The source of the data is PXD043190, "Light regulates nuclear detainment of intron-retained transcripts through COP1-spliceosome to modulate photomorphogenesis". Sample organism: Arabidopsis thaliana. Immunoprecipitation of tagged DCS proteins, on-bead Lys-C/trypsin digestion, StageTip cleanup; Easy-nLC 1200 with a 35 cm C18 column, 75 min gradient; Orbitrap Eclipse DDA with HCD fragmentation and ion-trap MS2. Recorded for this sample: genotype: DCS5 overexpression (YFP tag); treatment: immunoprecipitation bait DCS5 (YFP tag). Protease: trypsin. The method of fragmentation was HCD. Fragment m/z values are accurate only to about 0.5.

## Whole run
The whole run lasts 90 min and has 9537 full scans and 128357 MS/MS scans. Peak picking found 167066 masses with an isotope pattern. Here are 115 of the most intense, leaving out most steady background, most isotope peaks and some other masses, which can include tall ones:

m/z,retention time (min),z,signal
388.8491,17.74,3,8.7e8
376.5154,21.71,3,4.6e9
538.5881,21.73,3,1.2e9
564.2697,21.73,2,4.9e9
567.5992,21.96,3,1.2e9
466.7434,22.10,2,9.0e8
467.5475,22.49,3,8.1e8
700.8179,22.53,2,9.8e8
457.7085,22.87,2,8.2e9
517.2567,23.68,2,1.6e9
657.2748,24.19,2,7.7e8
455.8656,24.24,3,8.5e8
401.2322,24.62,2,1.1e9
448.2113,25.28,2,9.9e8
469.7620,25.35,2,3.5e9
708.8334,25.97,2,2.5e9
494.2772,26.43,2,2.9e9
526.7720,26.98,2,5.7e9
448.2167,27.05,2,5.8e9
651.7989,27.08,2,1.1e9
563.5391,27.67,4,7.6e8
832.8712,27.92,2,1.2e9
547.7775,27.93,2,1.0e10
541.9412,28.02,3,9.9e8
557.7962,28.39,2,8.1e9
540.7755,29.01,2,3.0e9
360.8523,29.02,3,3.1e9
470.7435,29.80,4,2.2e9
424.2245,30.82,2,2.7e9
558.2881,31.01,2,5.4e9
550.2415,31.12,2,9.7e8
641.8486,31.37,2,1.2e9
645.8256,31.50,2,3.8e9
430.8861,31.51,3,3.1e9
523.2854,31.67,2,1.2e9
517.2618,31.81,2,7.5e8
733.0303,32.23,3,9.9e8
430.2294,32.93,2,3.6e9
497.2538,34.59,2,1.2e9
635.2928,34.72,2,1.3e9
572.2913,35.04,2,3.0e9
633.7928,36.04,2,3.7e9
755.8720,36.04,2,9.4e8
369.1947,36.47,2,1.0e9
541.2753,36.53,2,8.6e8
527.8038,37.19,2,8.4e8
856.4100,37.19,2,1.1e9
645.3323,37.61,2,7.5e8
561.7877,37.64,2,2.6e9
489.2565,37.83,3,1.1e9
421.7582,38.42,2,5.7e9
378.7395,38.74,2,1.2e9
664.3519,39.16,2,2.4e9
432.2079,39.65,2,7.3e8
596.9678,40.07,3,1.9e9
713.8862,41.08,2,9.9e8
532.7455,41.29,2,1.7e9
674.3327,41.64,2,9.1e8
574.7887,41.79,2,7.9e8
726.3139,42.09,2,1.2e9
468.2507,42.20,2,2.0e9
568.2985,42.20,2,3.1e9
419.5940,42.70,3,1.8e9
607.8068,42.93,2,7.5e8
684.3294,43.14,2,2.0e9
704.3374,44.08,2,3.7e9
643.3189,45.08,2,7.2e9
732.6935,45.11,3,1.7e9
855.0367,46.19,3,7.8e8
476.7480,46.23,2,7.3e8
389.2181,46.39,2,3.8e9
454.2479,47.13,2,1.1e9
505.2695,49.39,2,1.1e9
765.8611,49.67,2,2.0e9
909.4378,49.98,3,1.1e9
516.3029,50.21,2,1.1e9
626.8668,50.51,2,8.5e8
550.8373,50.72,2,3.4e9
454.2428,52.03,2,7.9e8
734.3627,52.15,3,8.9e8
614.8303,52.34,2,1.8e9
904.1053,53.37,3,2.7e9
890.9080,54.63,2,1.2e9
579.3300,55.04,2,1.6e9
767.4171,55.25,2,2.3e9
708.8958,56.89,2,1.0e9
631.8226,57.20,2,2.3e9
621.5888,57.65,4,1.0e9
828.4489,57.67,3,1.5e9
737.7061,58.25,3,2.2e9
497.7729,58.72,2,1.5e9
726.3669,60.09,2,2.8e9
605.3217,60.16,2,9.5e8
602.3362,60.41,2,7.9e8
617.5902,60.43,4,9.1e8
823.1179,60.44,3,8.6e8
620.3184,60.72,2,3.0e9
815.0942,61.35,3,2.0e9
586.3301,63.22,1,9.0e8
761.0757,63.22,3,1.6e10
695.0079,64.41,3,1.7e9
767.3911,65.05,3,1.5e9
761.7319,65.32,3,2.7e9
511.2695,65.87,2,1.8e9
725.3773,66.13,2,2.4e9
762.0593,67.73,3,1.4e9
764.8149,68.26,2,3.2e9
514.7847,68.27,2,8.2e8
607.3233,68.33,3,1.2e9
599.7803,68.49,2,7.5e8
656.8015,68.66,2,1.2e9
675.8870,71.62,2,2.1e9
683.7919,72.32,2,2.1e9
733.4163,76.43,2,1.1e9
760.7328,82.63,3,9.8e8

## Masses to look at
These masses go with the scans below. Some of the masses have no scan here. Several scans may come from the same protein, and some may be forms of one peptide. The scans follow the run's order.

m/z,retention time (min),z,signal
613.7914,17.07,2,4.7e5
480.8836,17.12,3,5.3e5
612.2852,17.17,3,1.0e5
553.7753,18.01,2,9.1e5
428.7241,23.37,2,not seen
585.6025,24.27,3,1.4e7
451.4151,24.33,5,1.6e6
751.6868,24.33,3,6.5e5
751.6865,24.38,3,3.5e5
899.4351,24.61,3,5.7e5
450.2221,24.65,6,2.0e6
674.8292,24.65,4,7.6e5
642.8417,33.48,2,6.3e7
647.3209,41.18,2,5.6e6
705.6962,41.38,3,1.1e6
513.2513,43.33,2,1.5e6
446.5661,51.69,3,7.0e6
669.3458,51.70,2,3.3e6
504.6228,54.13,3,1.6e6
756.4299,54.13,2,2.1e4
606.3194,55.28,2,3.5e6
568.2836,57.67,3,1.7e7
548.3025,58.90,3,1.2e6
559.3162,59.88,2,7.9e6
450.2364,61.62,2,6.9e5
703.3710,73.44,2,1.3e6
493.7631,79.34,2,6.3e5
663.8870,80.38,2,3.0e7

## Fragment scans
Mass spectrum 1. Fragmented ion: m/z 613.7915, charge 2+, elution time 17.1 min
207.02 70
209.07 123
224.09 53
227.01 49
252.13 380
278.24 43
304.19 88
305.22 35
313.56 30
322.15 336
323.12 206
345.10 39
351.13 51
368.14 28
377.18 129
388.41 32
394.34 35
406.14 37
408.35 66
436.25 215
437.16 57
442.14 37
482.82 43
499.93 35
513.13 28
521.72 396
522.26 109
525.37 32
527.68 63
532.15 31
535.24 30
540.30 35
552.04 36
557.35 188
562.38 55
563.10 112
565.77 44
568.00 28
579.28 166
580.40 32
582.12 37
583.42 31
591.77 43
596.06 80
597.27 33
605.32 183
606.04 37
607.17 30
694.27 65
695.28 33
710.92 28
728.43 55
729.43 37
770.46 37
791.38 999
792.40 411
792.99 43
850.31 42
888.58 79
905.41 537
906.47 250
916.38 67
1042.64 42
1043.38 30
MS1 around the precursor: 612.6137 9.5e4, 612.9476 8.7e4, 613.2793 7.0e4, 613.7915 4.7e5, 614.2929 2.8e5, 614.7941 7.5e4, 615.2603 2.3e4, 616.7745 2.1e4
Ranking:
1. IAHNPDSDTTR (high, 99%)
Source protein: Large ribosomal subunit protein uL2z (RPL8A, P46286)
Matched peaks: 304.19 b(3)-18, 322.15 b(3), 377.18 y(3), 436.25 b(4), 437.16 b(4) M+1, 521.72 y(9)^2, 557.35 y(10)^2, 579.28 y(5), 580.40 y(5) M+1, 694.27 y(6), 695.28 y(6) M+1, 791.38 y(7), 792.40 y(7) M+1, 850.31 b(8), 905.41 y(8), 906.47 y(8) M+1

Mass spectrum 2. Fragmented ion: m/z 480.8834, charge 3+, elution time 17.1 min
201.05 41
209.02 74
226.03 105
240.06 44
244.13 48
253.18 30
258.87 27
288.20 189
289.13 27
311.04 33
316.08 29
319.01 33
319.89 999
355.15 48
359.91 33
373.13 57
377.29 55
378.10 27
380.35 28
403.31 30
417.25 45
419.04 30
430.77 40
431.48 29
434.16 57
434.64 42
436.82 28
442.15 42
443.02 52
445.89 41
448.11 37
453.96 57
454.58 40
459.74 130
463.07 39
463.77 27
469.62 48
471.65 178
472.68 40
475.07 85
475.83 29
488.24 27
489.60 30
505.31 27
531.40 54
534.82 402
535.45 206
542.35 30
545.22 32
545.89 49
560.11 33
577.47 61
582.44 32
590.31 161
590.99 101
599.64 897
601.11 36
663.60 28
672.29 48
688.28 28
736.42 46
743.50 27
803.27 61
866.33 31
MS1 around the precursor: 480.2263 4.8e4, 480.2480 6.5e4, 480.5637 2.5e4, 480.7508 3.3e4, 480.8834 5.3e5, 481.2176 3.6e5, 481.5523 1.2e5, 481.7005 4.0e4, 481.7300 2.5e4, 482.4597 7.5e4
Ranking:
1. DKEGEEDYRGSR (high, 99%)
Source protein: hypothetical protein (AXX17_At1g50880, A0A178WKB3)
Matched peaks: 226.03 b(2)-18, 319.89 y(5)^2, 373.13 b(3), 534.82 y(9)^2, 590.31 b(10)^2 or y(10)-18^2, 599.64 y(10)^2, 688.28 b(6), 803.27 b(7)

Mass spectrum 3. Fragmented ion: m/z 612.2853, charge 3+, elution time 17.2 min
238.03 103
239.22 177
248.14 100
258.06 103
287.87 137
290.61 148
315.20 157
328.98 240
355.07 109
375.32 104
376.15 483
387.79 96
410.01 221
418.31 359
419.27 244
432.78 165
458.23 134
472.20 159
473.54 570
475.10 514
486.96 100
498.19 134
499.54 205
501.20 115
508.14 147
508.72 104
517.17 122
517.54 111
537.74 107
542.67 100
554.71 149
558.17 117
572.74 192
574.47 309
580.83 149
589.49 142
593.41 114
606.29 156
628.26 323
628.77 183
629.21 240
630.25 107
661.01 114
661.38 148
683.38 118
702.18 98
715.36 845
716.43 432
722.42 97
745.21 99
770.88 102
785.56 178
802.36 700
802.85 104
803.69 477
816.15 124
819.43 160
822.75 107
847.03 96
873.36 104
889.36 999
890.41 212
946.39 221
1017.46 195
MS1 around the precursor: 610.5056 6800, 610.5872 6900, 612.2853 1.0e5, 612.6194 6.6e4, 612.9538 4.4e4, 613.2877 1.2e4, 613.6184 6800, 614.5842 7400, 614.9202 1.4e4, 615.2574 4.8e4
Ranking:
1. THHVVEDQSSSGNQGPR (high, 99%)
Source protein: Villin-3 (VLN3, O81645)
Matched peaks: 287.87 b(5)^2, 376.15 b(3), 473.54 b(8)^2, 475.10 b(4), 517.17 b(9)^2, 606.29 precursor-18^3, 628.26 y(6), 715.36 y(7), 716.43 y(7) M+1, 802.36 y(8), 889.36 y(9), 890.41 y(9) M+1, 946.39 b(8), 1017.46 y(10)

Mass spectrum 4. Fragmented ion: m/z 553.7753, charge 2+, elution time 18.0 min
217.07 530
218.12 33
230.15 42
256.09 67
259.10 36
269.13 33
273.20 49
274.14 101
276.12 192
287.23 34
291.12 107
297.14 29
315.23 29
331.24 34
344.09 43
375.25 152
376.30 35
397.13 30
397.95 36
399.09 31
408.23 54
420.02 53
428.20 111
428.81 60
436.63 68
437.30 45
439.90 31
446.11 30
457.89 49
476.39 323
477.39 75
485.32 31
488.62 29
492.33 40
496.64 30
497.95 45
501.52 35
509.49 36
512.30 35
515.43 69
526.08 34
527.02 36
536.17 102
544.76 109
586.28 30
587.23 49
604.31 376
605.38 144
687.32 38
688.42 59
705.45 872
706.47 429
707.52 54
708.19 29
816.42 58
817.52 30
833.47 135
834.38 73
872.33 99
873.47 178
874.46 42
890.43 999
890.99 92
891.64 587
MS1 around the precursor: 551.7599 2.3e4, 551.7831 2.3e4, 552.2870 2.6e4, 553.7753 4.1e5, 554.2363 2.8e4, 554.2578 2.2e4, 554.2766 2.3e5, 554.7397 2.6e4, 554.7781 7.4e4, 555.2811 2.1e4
Ranking:
1. SEGQTQTVTR (high, 99%)
Source protein: hypothetical protein (AXX17_At1g50880, A0A178WKB3)
Matched peaks: 217.07 b(2), 256.09 b(3)-18, 274.14 b(3), 276.12 y(2), 375.25 y(3), 376.30 y(3) M+1, 476.39 y(4), 477.39 y(4) M+1, 544.76 precursor-18^2, 586.28 y(5)-18, 604.31 y(5), 605.38 y(5) M+1, 687.32 y(6)-18, 688.42 y(6)-17, 705.45 y(6), 706.47 y(6) M+1, 816.42 y(7)-17, 817.52 y(7)-17 M+1, 833.47 y(7), 834.38 y(7) M+1, 873.47 y(8)-17, 874.46 y(8)-17 M+1, 890.43 y(8)

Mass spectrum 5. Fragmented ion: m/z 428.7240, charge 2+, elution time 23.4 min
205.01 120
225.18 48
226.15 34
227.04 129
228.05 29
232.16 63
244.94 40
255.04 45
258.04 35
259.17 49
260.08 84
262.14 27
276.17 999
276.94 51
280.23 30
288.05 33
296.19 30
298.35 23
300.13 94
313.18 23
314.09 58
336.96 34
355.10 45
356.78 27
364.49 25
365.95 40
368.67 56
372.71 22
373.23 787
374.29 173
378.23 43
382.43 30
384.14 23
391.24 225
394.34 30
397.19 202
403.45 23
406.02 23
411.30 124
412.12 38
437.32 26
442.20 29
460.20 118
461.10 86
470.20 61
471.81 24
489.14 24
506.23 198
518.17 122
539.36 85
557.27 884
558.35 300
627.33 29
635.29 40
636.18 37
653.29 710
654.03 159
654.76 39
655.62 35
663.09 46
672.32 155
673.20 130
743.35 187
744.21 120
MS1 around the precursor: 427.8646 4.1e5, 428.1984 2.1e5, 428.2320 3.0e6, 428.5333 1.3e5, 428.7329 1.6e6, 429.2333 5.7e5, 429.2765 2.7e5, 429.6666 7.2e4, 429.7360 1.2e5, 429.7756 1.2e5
Ranking:
1. LADPSPEK (high, 99%)
Source protein: Aspartate aminotransferase, mitochondrial (ASP1, P46643)
Matched peaks: 259.17 y(2)-17, 276.17 y(2), 300.13 b(3), 373.23 y(3), 374.29 y(3) M+1, 397.19 b(4), 442.20 y(4)-18, 460.20 y(4), 539.36 y(5)-18, 557.27 y(5), 558.35 y(5) M+1, 672.32 y(6), 743.35 y(7)

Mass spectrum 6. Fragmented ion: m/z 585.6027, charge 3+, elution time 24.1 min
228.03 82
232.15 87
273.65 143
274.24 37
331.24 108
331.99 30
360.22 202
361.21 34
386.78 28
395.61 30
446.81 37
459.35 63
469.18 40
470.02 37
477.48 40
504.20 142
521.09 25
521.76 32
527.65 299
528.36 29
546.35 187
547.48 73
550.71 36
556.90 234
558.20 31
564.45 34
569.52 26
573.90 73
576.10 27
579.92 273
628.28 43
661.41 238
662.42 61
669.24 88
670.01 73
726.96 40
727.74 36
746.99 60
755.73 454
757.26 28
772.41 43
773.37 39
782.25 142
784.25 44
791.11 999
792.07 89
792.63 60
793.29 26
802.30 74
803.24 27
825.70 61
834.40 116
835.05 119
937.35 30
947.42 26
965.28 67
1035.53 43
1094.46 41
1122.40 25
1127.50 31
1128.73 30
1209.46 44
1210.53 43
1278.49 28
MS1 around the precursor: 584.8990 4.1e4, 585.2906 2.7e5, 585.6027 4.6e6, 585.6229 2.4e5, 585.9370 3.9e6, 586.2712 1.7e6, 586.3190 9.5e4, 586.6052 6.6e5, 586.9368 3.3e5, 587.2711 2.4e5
Ranking: no confident match

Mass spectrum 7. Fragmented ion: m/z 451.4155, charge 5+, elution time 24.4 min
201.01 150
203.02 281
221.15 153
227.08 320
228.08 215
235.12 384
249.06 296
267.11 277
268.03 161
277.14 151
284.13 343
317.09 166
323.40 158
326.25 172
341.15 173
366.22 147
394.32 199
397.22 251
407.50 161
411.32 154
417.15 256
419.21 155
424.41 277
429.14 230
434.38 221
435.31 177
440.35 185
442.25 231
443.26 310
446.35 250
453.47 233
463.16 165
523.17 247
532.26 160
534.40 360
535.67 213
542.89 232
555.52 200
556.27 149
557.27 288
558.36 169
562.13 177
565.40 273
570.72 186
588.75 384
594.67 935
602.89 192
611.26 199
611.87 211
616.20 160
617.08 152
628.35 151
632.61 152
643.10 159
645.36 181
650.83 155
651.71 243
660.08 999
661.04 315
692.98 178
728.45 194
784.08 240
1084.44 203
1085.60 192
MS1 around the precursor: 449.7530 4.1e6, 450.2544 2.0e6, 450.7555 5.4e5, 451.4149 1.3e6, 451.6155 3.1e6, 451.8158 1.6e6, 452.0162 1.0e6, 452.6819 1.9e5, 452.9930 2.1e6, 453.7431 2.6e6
Ranking:
1. GVAMNPVEHPHGGGNHQHIGHA (high, 99%)
Source protein: Large ribosomal subunit protein uL2z (RPL8A, P46286) (or a close relative)
Matched peaks: 227.08 y(2), 284.13 y(3), 341.15 b(4)-18, 397.22 y(4), 534.40 y(5), 542.89 y(11)^2, 562.13 y(16)^3, 594.67 y(17)^3, 611.26 y(12)^2, 660.08 y(13)^2, 1084.44 y(11)

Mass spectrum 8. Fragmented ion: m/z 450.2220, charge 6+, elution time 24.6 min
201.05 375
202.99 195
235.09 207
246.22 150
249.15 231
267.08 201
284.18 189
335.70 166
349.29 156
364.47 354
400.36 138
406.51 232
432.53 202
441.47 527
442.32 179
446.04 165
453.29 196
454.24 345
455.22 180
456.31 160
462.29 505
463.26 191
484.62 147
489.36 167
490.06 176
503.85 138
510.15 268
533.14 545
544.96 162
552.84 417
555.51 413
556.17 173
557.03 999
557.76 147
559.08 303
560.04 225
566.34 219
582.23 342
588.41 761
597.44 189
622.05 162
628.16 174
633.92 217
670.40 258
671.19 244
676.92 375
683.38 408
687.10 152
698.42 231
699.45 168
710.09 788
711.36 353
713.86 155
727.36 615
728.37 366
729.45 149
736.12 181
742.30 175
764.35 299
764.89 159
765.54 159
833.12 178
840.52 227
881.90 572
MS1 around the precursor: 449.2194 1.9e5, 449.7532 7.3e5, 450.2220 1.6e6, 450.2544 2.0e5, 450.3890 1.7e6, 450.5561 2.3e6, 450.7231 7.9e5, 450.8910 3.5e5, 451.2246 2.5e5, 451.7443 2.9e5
Against scan 7, the neutral mass is about 443.25 Da heavier. Moved by the same mass, divided by the ion's charge: that scan's y(2) to 670.40 (y(6) here), y(3) to 727.36 (y(7) here), y(4) to 840.52 (y(8) here), y(11)^2 to 764.35 (y(15)^2 here), y(12)^2 to 833.12 (y(16)^2 here).
Ranking:
1. GVAMNPVEHPHGGGNHQHIGHASTVR (high, 99%)
Source protein: Large ribosomal subunit protein uL2z (RPL8A, P46286) (or a close relative)
Matched peaks: 364.47 y(7)^2, 462.29 y(4), 463.26 y(4) M+1, 533.14 y(5), 622.05 y(11)^2, 670.40 y(6), 676.92 y(19)^3, 727.36 y(7), 728.37 y(7) M+1, 736.12 y(14)^2, 764.35 y(15)^2, 833.12 y(16)^2, 840.52 y(8), 881.90 y(17)^2

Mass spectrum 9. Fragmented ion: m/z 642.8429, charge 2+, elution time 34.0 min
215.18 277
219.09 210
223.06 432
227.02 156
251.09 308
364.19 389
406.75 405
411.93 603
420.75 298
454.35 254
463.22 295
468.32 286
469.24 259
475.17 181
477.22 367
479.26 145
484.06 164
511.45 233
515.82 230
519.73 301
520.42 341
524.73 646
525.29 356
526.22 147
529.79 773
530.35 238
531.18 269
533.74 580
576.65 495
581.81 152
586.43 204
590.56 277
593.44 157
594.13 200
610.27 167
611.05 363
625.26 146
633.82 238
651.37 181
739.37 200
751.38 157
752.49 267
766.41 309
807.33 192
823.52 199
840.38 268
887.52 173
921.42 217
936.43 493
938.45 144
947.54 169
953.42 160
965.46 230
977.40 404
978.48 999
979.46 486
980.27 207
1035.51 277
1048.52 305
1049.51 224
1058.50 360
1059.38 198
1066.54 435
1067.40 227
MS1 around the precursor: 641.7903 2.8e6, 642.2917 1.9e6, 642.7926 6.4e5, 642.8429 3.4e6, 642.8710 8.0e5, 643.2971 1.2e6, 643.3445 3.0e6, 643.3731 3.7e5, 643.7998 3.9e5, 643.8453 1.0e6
Ranking:
1. LIHDDKGSVTIS (high, 99%)
Source protein: T-complex protein 1 subunit eta (CCT7, Q9SF16)
Matched peaks: 219.09 y(2), 227.02 b(2), 364.19 b(3), 479.26 b(4), 529.79 y(10)^2, 533.74 b(10)^2, 586.43 y(11)^2, 594.13 b(5), 633.82 precursor-18^2, 921.42 y(9), 947.54 b(9)-18, 965.46 b(9), 1048.52 b(10)-18, 1058.50 y(10), 1059.38 y(10) M+1, 1066.54 b(10), 1067.40 b(10) M+1

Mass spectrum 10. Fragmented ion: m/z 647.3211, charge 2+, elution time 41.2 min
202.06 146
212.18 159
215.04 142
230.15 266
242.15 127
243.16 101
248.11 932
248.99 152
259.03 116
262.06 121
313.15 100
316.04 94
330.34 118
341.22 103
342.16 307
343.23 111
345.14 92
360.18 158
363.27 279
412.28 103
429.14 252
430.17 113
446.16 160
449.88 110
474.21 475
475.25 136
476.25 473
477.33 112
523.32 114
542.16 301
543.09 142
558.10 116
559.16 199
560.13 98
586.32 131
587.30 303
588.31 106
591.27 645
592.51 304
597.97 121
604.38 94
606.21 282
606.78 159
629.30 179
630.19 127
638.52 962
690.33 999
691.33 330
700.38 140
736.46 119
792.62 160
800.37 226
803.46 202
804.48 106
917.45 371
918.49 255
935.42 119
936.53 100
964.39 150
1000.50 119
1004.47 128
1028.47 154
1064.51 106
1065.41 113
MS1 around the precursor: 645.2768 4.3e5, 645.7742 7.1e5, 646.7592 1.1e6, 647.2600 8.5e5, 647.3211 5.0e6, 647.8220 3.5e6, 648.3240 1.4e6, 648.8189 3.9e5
Ranking:
1. QTM[Oxidation]NIVDLDTK (high, 99%)
Source protein: Small ribosomal subunit protein eS19x (RPS19C, Q9FNP8)
Matched peaks: 202.06 a(2), 230.15 b(2) or y(2)-18, 248.11 y(2), 345.14 y(3)-18, 360.18 b(3)-17, 363.27 y(3), 474.21 b(4)-17, 475.25 b(4)-17 M+1, 476.25 y(4), 477.33 y(4) M+1, 586.32 b(5)-18, 591.27 y(5), 604.38 b(5), 638.52 precursor-18^2, 690.33 y(6), 691.33 y(6) M+1, 800.37 b(7)-18, 803.46 y(7), 804.48 y(7) M+1, 917.45 y(8), 918.49 y(8) M+1, 1028.47 b(9)-18, 1064.51 y(9)

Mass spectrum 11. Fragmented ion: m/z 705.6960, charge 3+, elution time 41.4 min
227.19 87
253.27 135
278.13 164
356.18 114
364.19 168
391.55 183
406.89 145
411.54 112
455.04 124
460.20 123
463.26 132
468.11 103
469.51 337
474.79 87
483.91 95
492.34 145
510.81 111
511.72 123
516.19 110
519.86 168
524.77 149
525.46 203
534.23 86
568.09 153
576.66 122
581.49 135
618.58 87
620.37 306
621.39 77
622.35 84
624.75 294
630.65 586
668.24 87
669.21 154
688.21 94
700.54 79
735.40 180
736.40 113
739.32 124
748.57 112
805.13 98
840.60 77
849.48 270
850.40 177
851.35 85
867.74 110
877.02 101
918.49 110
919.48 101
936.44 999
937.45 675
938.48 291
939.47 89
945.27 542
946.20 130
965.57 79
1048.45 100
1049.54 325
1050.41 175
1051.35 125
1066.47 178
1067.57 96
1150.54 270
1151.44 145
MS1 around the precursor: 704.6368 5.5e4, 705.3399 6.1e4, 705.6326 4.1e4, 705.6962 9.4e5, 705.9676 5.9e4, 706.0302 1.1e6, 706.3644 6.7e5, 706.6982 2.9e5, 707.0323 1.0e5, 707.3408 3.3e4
Against scan 9, the neutral mass is about 830.39 Da heavier. Shared peaks include scan 9's b(2), b(3), b(9) and b(10). Shifted by that mass, divided by the ion's charge: scan 9's y(2) to 1049.54 (y(10) here), y(10)^2 to 945.27 (y(18)^2 here).
Ranking:
1. LIHDDKGSVTISNDGATIMK (high, 99%)
Source protein: T-complex protein 1 subunit eta (CCT7, Q9SF16)
Matched peaks: 227.19 b(2), 278.13 y(2), 364.19 b(3), 492.34 y(4), 581.49 b(11)-18^2, 620.37 y(6), 621.39 y(6) M+1, 630.65 y(18)^3, 735.40 y(7), 739.32 b(14)-18^2, 748.57 b(14)^2, 849.48 y(8), 850.40 y(8) M+1, 936.44 y(9), 937.45 y(9) M+1, 945.27 y(18)^2, 965.57 b(9), 1049.54 y(10), 1050.41 y(10) M+1, 1066.47 b(10), 1067.57 b(10) M+1, 1150.54 y(11), 1151.44 y(11) M+1

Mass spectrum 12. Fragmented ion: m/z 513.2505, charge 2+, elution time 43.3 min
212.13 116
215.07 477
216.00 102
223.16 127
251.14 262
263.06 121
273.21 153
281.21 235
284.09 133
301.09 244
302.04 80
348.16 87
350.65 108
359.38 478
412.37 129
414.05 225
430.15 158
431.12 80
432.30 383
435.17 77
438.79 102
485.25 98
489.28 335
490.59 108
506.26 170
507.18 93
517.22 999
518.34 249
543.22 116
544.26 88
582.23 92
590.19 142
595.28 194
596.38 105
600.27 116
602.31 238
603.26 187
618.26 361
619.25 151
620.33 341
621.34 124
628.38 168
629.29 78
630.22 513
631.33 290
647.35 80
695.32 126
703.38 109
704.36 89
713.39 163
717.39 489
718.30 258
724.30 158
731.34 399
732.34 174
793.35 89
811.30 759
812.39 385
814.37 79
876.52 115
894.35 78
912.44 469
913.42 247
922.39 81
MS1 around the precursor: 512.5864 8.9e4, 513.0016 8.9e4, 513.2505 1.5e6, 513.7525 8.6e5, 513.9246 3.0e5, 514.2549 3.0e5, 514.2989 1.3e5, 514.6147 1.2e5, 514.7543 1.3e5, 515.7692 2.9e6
Ranking:
1. LTSEYHIY (high, 99%)
Source protein: Aspartate aminotransferase, mitochondrial (ASP1, P46643)
Matched peaks: 215.07 b(2), 284.09 b(3)-18, 432.30 y(3), 595.28 y(4), 703.38 a(6), 713.39 b(6)-18, 724.30 y(5), 731.34 b(6), 732.34 b(6) M+1, 793.35 y(6)-18, 811.30 y(6), 812.39 y(6) M+1, 894.35 y(7)-18, 912.44 y(7), 913.42 y(7) M+1

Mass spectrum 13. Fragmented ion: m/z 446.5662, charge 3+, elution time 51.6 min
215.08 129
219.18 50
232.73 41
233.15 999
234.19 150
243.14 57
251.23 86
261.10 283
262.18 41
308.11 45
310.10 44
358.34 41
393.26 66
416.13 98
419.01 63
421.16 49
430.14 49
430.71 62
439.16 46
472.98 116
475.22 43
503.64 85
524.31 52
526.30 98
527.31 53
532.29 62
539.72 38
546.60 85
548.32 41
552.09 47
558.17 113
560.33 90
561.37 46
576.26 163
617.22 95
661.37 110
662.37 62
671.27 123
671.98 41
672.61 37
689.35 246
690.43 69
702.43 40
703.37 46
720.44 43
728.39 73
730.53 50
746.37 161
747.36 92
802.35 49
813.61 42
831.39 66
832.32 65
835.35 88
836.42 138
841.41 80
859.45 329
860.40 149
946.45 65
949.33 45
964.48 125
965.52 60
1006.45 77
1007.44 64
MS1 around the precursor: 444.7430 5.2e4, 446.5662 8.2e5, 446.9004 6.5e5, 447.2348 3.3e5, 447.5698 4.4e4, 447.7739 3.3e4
Ranking:
1. IFLEDGHHIGIS (high, 99%)
Source protein: Aspartate aminotransferase, mitochondrial (ASP1, P46643)
Matched peaks: 219.18 y(2), 233.15 a(2), 243.14 b(2)-18, 261.10 b(2), 526.30 y(5), 560.33 b(10)^2, 617.22 b(11)^2, 720.44 y(7), 835.35 y(8), 949.33 b(8), 964.48 y(9), 965.52 y(9) M+1

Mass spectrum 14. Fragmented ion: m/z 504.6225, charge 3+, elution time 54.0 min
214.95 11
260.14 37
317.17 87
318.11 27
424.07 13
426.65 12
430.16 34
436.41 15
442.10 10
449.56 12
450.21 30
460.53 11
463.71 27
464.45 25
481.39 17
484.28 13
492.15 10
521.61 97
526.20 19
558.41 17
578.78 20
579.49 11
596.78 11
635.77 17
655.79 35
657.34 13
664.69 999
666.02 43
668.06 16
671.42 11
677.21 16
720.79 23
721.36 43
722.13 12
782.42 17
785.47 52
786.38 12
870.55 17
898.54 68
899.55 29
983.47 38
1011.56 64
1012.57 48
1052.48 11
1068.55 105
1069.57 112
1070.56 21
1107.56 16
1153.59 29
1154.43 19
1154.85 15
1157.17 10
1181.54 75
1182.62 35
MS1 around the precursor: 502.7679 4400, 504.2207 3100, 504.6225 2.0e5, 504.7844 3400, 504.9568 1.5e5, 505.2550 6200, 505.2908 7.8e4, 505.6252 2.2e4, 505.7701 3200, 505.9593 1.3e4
Ranking:
1. AIGNDDRLNLIGIK (high, 99%)
Source protein: T-complex protein 1 subunit eta (CCT7, Q9SF16)
Matched peaks: 260.14 y(2), 317.17 y(3), 430.16 y(4), 463.71 y(8)^2, 521.61 y(9)^2, 664.69 y(12)^2, 721.36 y(13)^2

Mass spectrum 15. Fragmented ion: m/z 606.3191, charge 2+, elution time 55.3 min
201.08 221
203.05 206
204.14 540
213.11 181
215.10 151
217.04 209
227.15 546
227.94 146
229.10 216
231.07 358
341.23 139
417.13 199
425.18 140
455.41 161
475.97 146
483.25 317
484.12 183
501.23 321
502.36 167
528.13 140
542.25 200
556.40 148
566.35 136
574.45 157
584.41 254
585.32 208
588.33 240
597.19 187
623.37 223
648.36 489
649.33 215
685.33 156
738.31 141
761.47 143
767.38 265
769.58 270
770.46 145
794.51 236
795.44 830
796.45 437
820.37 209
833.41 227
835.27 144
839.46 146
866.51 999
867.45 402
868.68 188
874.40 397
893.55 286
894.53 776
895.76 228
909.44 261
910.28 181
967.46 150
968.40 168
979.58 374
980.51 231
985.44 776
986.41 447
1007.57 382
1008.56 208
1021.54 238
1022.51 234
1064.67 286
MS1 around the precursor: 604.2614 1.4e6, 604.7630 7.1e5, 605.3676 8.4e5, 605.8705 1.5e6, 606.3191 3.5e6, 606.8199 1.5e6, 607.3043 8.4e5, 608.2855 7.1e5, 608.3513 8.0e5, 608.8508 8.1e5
Ranking:
1. LIGGEKEFFAT (very low, 35%)
2. something else (medium, 65%)
Source protein: T-complex protein 1 subunit eta (CCT7, Q9SF16), if the peptide is right
Matched peaks: 227.15 b(2), 341.23 b(4), 597.19 precursor-18^2, 874.40 b(8), 967.46 y(9)-18, 968.40 y(9)-17, 985.44 y(9), 986.41 y(9) M+1, 1021.54 b(9)

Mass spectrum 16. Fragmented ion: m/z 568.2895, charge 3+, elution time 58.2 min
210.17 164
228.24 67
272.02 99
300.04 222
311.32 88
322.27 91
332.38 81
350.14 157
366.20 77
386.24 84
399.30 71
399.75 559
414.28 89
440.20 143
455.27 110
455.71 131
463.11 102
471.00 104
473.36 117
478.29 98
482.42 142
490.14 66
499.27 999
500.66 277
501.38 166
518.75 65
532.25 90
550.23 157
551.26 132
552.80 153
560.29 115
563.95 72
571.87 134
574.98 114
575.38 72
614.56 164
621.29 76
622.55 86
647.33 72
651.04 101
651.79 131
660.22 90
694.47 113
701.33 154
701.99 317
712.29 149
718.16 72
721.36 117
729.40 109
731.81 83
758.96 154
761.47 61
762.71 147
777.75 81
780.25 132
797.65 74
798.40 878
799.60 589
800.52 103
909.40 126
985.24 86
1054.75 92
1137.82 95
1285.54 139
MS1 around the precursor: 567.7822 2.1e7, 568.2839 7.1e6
Ranking:
1. YWLSVGAQPSDPVQR (high, 99%)
Source protein: Small ribosomal subunit protein bS16m/bS16c (RPS16-2, Q9LTS6)
Matched peaks: 350.14 b(2), 399.75 y(7)^2, 490.14 y(9)-18^2, 499.27 y(4), 518.75 y(10)-18^2, 532.25 b(4)-18, 550.23 b(4), 651.79 b(12)^2, 701.33 y(6), 761.47 y(14)-18^2, 798.40 y(7), 799.60 y(7) M+1, 909.40 y(8)-17

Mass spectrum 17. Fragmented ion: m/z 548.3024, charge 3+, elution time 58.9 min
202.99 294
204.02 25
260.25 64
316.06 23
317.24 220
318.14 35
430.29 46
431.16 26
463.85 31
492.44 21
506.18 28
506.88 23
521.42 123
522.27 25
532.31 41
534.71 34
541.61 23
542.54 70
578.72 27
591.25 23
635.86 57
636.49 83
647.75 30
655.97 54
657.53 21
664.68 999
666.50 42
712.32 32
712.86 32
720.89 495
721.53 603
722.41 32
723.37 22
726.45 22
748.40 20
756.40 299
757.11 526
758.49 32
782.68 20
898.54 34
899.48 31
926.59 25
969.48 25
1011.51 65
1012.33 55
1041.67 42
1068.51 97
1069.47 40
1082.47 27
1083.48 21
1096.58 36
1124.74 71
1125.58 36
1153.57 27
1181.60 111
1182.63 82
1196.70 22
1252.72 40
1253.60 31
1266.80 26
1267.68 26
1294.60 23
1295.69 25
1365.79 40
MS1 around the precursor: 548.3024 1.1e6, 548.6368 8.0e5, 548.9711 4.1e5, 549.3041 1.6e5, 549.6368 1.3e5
Compared with scan 14, the neutral mass is about 131.04 Da heavier. Recurring here: scan 14's y(2), y(3), y(4), y(8)^2, y(9)^2, y(12)^2 and y(13)^2.
Ranking:
1. MAIGNDDRLNLIGIK (high, 99%)
Source protein: T-complex protein 1 subunit eta (CCT7, Q9SF16)
Matched peaks: 202.99 b(2), 260.25 y(2), 317.24 y(3), 430.29 y(4), 463.85 y(8)^2, 521.42 y(9)^2, 635.86 y(11)^2, 657.53 y(6), 664.68 y(12)^2, 720.89 y(13)^2, 756.40 y(14)^2, 926.59 y(8), 969.48 b(9)-17, 1041.67 y(9), 1082.47 b(10)-18, 1252.72 y(11)-18, 1253.60 y(11)-18 M+1

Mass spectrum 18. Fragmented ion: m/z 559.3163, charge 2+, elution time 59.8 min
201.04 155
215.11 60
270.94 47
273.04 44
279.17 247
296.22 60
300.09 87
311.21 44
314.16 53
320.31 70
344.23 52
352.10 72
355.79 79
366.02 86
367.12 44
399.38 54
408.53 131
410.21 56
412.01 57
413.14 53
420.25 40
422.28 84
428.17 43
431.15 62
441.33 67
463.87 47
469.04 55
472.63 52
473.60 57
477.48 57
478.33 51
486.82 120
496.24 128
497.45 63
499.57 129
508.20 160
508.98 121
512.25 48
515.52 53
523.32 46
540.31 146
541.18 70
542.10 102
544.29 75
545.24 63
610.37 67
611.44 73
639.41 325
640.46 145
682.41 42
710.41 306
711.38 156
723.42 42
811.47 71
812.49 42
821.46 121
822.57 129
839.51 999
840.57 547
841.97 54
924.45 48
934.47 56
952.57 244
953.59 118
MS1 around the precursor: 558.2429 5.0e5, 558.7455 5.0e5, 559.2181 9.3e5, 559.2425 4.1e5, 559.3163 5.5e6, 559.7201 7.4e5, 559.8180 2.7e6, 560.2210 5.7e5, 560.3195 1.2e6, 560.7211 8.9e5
Ranking:
1. KTNPVVAEIF (high, 99%)
Source protein: Magnesium-protoporphyrin IX monomethyl ester [oxidative] cyclase, chloroplastic (CRD1, Q9M591)
Matched peaks: 279.17 y(2), 344.23 b(3), 441.33 b(4), 523.32 b(5)-17, 540.31 b(5), 541.18 b(5) M+1, 611.44 a(6), 639.41 b(6), 640.46 b(6) M+1, 682.41 a(7), 710.41 b(7), 711.38 b(7) M+1, 811.47 a(8), 821.46 b(8)-18, 839.51 b(8), 840.57 b(8) M+1, 934.47 b(9)-18, 952.57 b(9), 953.59 b(9) M+1

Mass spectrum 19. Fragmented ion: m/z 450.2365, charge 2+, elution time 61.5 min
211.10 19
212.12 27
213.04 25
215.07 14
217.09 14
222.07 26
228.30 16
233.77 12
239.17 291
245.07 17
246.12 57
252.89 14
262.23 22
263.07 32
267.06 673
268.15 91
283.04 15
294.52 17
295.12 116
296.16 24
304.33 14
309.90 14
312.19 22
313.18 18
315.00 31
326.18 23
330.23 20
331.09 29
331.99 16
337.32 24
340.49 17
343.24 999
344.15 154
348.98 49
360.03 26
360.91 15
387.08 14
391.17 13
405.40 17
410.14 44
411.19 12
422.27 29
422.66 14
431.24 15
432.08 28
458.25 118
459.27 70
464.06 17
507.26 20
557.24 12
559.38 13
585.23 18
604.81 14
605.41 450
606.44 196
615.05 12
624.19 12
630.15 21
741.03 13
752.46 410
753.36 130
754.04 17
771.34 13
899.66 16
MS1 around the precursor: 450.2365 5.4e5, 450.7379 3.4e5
Ranking:
1. FFFDPVK (high, 99%)
Source protein: hypothetical protein (AT9943_LOCUS2334, A0A7G2DX04)
Matched peaks: 246.12 y(2), 267.06 a(2), 295.12 b(2), 326.18 y(3)-17, 343.24 y(3), 458.25 y(4), 605.41 y(5), 606.44 y(5) M+1, 752.46 y(6), 753.36 b(6)

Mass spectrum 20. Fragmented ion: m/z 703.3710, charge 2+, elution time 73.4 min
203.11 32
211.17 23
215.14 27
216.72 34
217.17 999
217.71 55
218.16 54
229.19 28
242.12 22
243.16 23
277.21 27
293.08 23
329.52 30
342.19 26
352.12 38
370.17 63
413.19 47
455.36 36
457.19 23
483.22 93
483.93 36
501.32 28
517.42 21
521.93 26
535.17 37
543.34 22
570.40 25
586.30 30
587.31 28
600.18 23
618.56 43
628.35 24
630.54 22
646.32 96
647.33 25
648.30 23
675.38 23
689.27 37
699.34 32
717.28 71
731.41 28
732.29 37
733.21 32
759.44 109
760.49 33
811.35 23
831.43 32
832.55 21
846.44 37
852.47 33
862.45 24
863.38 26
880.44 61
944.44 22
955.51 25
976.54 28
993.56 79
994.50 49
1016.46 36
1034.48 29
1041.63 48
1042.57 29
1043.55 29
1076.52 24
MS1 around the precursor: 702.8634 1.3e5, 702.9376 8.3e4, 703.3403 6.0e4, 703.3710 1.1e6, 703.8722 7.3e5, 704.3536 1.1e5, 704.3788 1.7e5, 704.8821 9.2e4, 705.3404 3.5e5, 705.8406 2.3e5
Ranking:
1. FSPGSQIYIPVPT (medium, 65%)
2. something else (very low, 35%)
Source protein: Aspartate aminotransferase, mitochondrial (ASP1, P46643), if the peptide is right
Matched peaks: 217.17 y(2), 413.19 y(4), 586.30 b(6)-18, 699.34 b(7)-18, 717.28 b(7), 862.45 b(8)-18, 863.38 b(8)-17, 880.44 b(8), 993.56 b(9), 994.50 b(9) M+1

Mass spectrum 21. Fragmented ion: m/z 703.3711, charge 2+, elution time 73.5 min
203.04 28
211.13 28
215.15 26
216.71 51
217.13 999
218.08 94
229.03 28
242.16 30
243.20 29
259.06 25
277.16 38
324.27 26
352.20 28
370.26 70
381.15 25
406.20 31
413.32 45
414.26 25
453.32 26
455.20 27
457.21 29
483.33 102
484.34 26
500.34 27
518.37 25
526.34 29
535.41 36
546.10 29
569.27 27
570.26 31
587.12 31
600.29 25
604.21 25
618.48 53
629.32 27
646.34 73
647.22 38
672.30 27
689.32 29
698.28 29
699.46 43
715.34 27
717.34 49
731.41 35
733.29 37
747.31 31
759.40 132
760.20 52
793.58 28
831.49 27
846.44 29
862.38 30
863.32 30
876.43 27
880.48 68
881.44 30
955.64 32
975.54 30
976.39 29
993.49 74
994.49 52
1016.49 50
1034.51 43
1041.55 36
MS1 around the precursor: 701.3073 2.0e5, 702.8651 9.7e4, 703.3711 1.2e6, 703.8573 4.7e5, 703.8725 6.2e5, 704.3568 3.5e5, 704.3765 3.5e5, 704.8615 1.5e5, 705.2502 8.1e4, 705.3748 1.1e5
Ranking:
1. FSPGSQIYIPVPT (fairly high, 85%)
2. something else (very low, 15%)
Source protein: Aspartate aminotransferase, mitochondrial (ASP1, P46643)
Matched peaks: 217.13 y(2), 413.32 y(4), 526.34 y(5), 604.21 b(6), 717.34 b(7), 862.38 b(8)-18, 880.48 b(8), 881.44 b(8) M+1, 975.54 b(9)-18, 993.49 b(9), 994.49 b(9) M+1

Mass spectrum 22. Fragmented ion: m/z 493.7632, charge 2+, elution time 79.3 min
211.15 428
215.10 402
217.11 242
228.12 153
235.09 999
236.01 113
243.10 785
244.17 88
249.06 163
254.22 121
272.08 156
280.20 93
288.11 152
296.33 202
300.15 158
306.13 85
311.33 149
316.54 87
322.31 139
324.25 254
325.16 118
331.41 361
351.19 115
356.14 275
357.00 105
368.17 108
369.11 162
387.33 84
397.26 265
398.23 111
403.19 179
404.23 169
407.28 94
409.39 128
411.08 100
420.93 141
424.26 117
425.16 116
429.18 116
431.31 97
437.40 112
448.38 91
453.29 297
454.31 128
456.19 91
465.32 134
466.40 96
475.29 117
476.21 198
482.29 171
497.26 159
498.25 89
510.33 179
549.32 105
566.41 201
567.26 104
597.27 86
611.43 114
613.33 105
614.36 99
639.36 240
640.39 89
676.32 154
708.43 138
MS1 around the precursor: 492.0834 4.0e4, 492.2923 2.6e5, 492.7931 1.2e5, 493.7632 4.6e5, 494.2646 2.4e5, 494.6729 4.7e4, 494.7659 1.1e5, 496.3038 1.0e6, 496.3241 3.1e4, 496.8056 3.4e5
Ranking:
1. IELPLWTD (fairly high, 95%)
Source protein: Small ribosomal subunit protein eS19x (RPS19C, Q9FNP8) (or a close relative)
Matched peaks: 215.10 a(2), 217.11 y(2)-18, 235.09 y(2), 243.10 b(2), 356.14 b(3), 403.19 y(3)-18, 453.29 b(4), 566.41 b(5), 613.33 y(5)-18

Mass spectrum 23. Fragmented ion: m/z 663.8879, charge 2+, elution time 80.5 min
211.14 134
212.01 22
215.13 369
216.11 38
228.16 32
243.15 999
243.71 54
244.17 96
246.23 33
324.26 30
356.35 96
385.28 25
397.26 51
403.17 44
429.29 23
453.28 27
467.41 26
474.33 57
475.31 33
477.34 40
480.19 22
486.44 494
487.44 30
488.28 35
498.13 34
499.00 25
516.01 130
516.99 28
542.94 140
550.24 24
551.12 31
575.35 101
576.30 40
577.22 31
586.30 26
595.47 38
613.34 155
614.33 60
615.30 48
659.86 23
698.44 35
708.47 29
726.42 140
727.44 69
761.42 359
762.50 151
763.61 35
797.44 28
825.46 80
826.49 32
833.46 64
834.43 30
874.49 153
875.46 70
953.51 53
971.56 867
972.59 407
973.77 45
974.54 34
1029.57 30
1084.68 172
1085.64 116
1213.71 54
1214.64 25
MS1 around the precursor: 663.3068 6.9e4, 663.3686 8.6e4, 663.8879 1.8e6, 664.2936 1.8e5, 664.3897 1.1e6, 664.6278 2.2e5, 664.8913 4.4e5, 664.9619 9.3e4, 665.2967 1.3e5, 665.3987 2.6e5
Compared with scan 22, the neutral mass is about 340.25 Da heavier. Shared peaks include that scan's b(2), b(3) and b(4). Shifted by that mass: scan 22's y(2) to 575.35 (y(5) here).
Ranking:
1. IELPLWTDIVK (high, 99%)
Source protein: Small ribosomal subunit protein eS19x (RPS19C, Q9FNP8) (or a close relative)
Matched peaks: 215.13 a(2), 228.16 y(2)-18, 243.15 b(2), 246.23 y(2), 356.35 b(3), 453.28 b(4), 474.33 y(4), 486.44 y(8)^2, 542.94 y(9)^2, 575.35 y(5), 576.30 y(5) M+1, 761.42 y(6), 762.50 y(6) M+1, 825.46 a(7), 874.49 y(7), 875.46 y(7) M+1, 953.51 y(8)-18, 971.56 y(8), 972.59 y(8) M+1, 1084.68 y(9), 1085.64 y(9) M+1, 1213.71 y(10), 1214.64 y(10) M+1

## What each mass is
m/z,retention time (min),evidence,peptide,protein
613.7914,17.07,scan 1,IAHNPDSDTTR,RPL8A
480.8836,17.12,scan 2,DKEGEEDYRGSR,hypothetical protein (A0A178WKB3)
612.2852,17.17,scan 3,THHVVEDQSSSGNQGPR,VLN3
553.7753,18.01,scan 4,SEGQTQTVTR,hypothetical protein (A0A178WKB3)
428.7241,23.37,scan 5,LADPSPEK,ASP1
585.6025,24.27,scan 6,unknown,-
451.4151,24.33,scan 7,GVAMNPVEHPHGGGNHQHIGHA,RPL8A (or a close relative)
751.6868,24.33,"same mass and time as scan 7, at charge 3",GVAMNPVEHPHGGGNHQHIGHA,RPL8A (or a close relative)
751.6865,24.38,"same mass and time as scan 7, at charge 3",GVAMNPVEHPHGGGNHQHIGHA,RPL8A (or a close relative)
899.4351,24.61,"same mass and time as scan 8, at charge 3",GVAMNPVEHPHGGGNHQHIGHASTVR,RPL8A (or a close relative)
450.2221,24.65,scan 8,GVAMNPVEHPHGGGNHQHIGHASTVR,RPL8A (or a close relative)
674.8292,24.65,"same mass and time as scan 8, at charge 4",GVAMNPVEHPHGGGNHQHIGHASTVR,RPL8A (or a close relative)
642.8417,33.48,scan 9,LIHDDKGSVTIS,CCT7
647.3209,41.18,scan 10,QTM[Oxidation]NIVDLDTK,RPS19C
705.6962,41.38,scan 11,LIHDDKGSVTISNDGATIMK,CCT7
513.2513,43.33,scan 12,LTSEYHIY,ASP1
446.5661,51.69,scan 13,IFLEDGHHIGIS,ASP1
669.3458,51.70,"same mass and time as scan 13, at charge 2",IFLEDGHHIGIS,ASP1
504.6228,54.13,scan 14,AIGNDDRLNLIGIK,CCT7
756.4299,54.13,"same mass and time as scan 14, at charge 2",AIGNDDRLNLIGIK,CCT7
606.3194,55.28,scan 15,LIGGEKEFFAT (only a guess),"CCT7, if the peptide is right"
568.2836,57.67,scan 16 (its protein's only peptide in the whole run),YWLSVGAQPSDPVQR,RPS16-2 (rests on one peptide)
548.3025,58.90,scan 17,MAIGNDDRLNLIGIK,CCT7
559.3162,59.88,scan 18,KTNPVVAEIF,CRD1
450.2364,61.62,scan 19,FFFDPVK,hypothetical protein (A0A7G2DX04)
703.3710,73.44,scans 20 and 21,FSPGSQIYIPVPT,ASP1
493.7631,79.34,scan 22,IELPLWTD,RPS19C (or a close relative)
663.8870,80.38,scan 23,IELPLWTDIVK,RPS19C (or a close relative)

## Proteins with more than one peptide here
- Scans 1, 7 and 8: 3 peptides of Large ribosomal subunit protein uL2z (RPL8A, P46286). These scans cover residues 137-147 and 201-226 of its 258 residues. 2 of the peptides could also come from a close relative.
- Scans 2 and 4: 2 peptides of hypothetical protein (AXX17_At1g50880, A0A178WKB3). These scans cover residues 70-79 and 141-152 of its 154 residues.
- Scans 5, 12, 13 and 21: 4 peptides of Aspartate aminotransferase, mitochondrial (ASP1, P46643). These scans cover residues 52-59, 147-159, 261-272 and 392-399 of its 430 residues. Scan 20 may belong here too.
- Scans 9, 11, 14 and 17: 4 peptides of T-complex protein 1 subunit eta (CCT7, Q9SF16). These scans cover residues 51-70 and 187-201 of its 557 residues. Scan 15 may belong here too.
- Scans 10, 22 and 23: 3 peptides of Small ribosomal subunit protein eS19x (RPS19C, Q9FNP8). These scans cover residues 29-39 and 109-119 of its 143 residues. 2 of the peptides could also come from a close relative.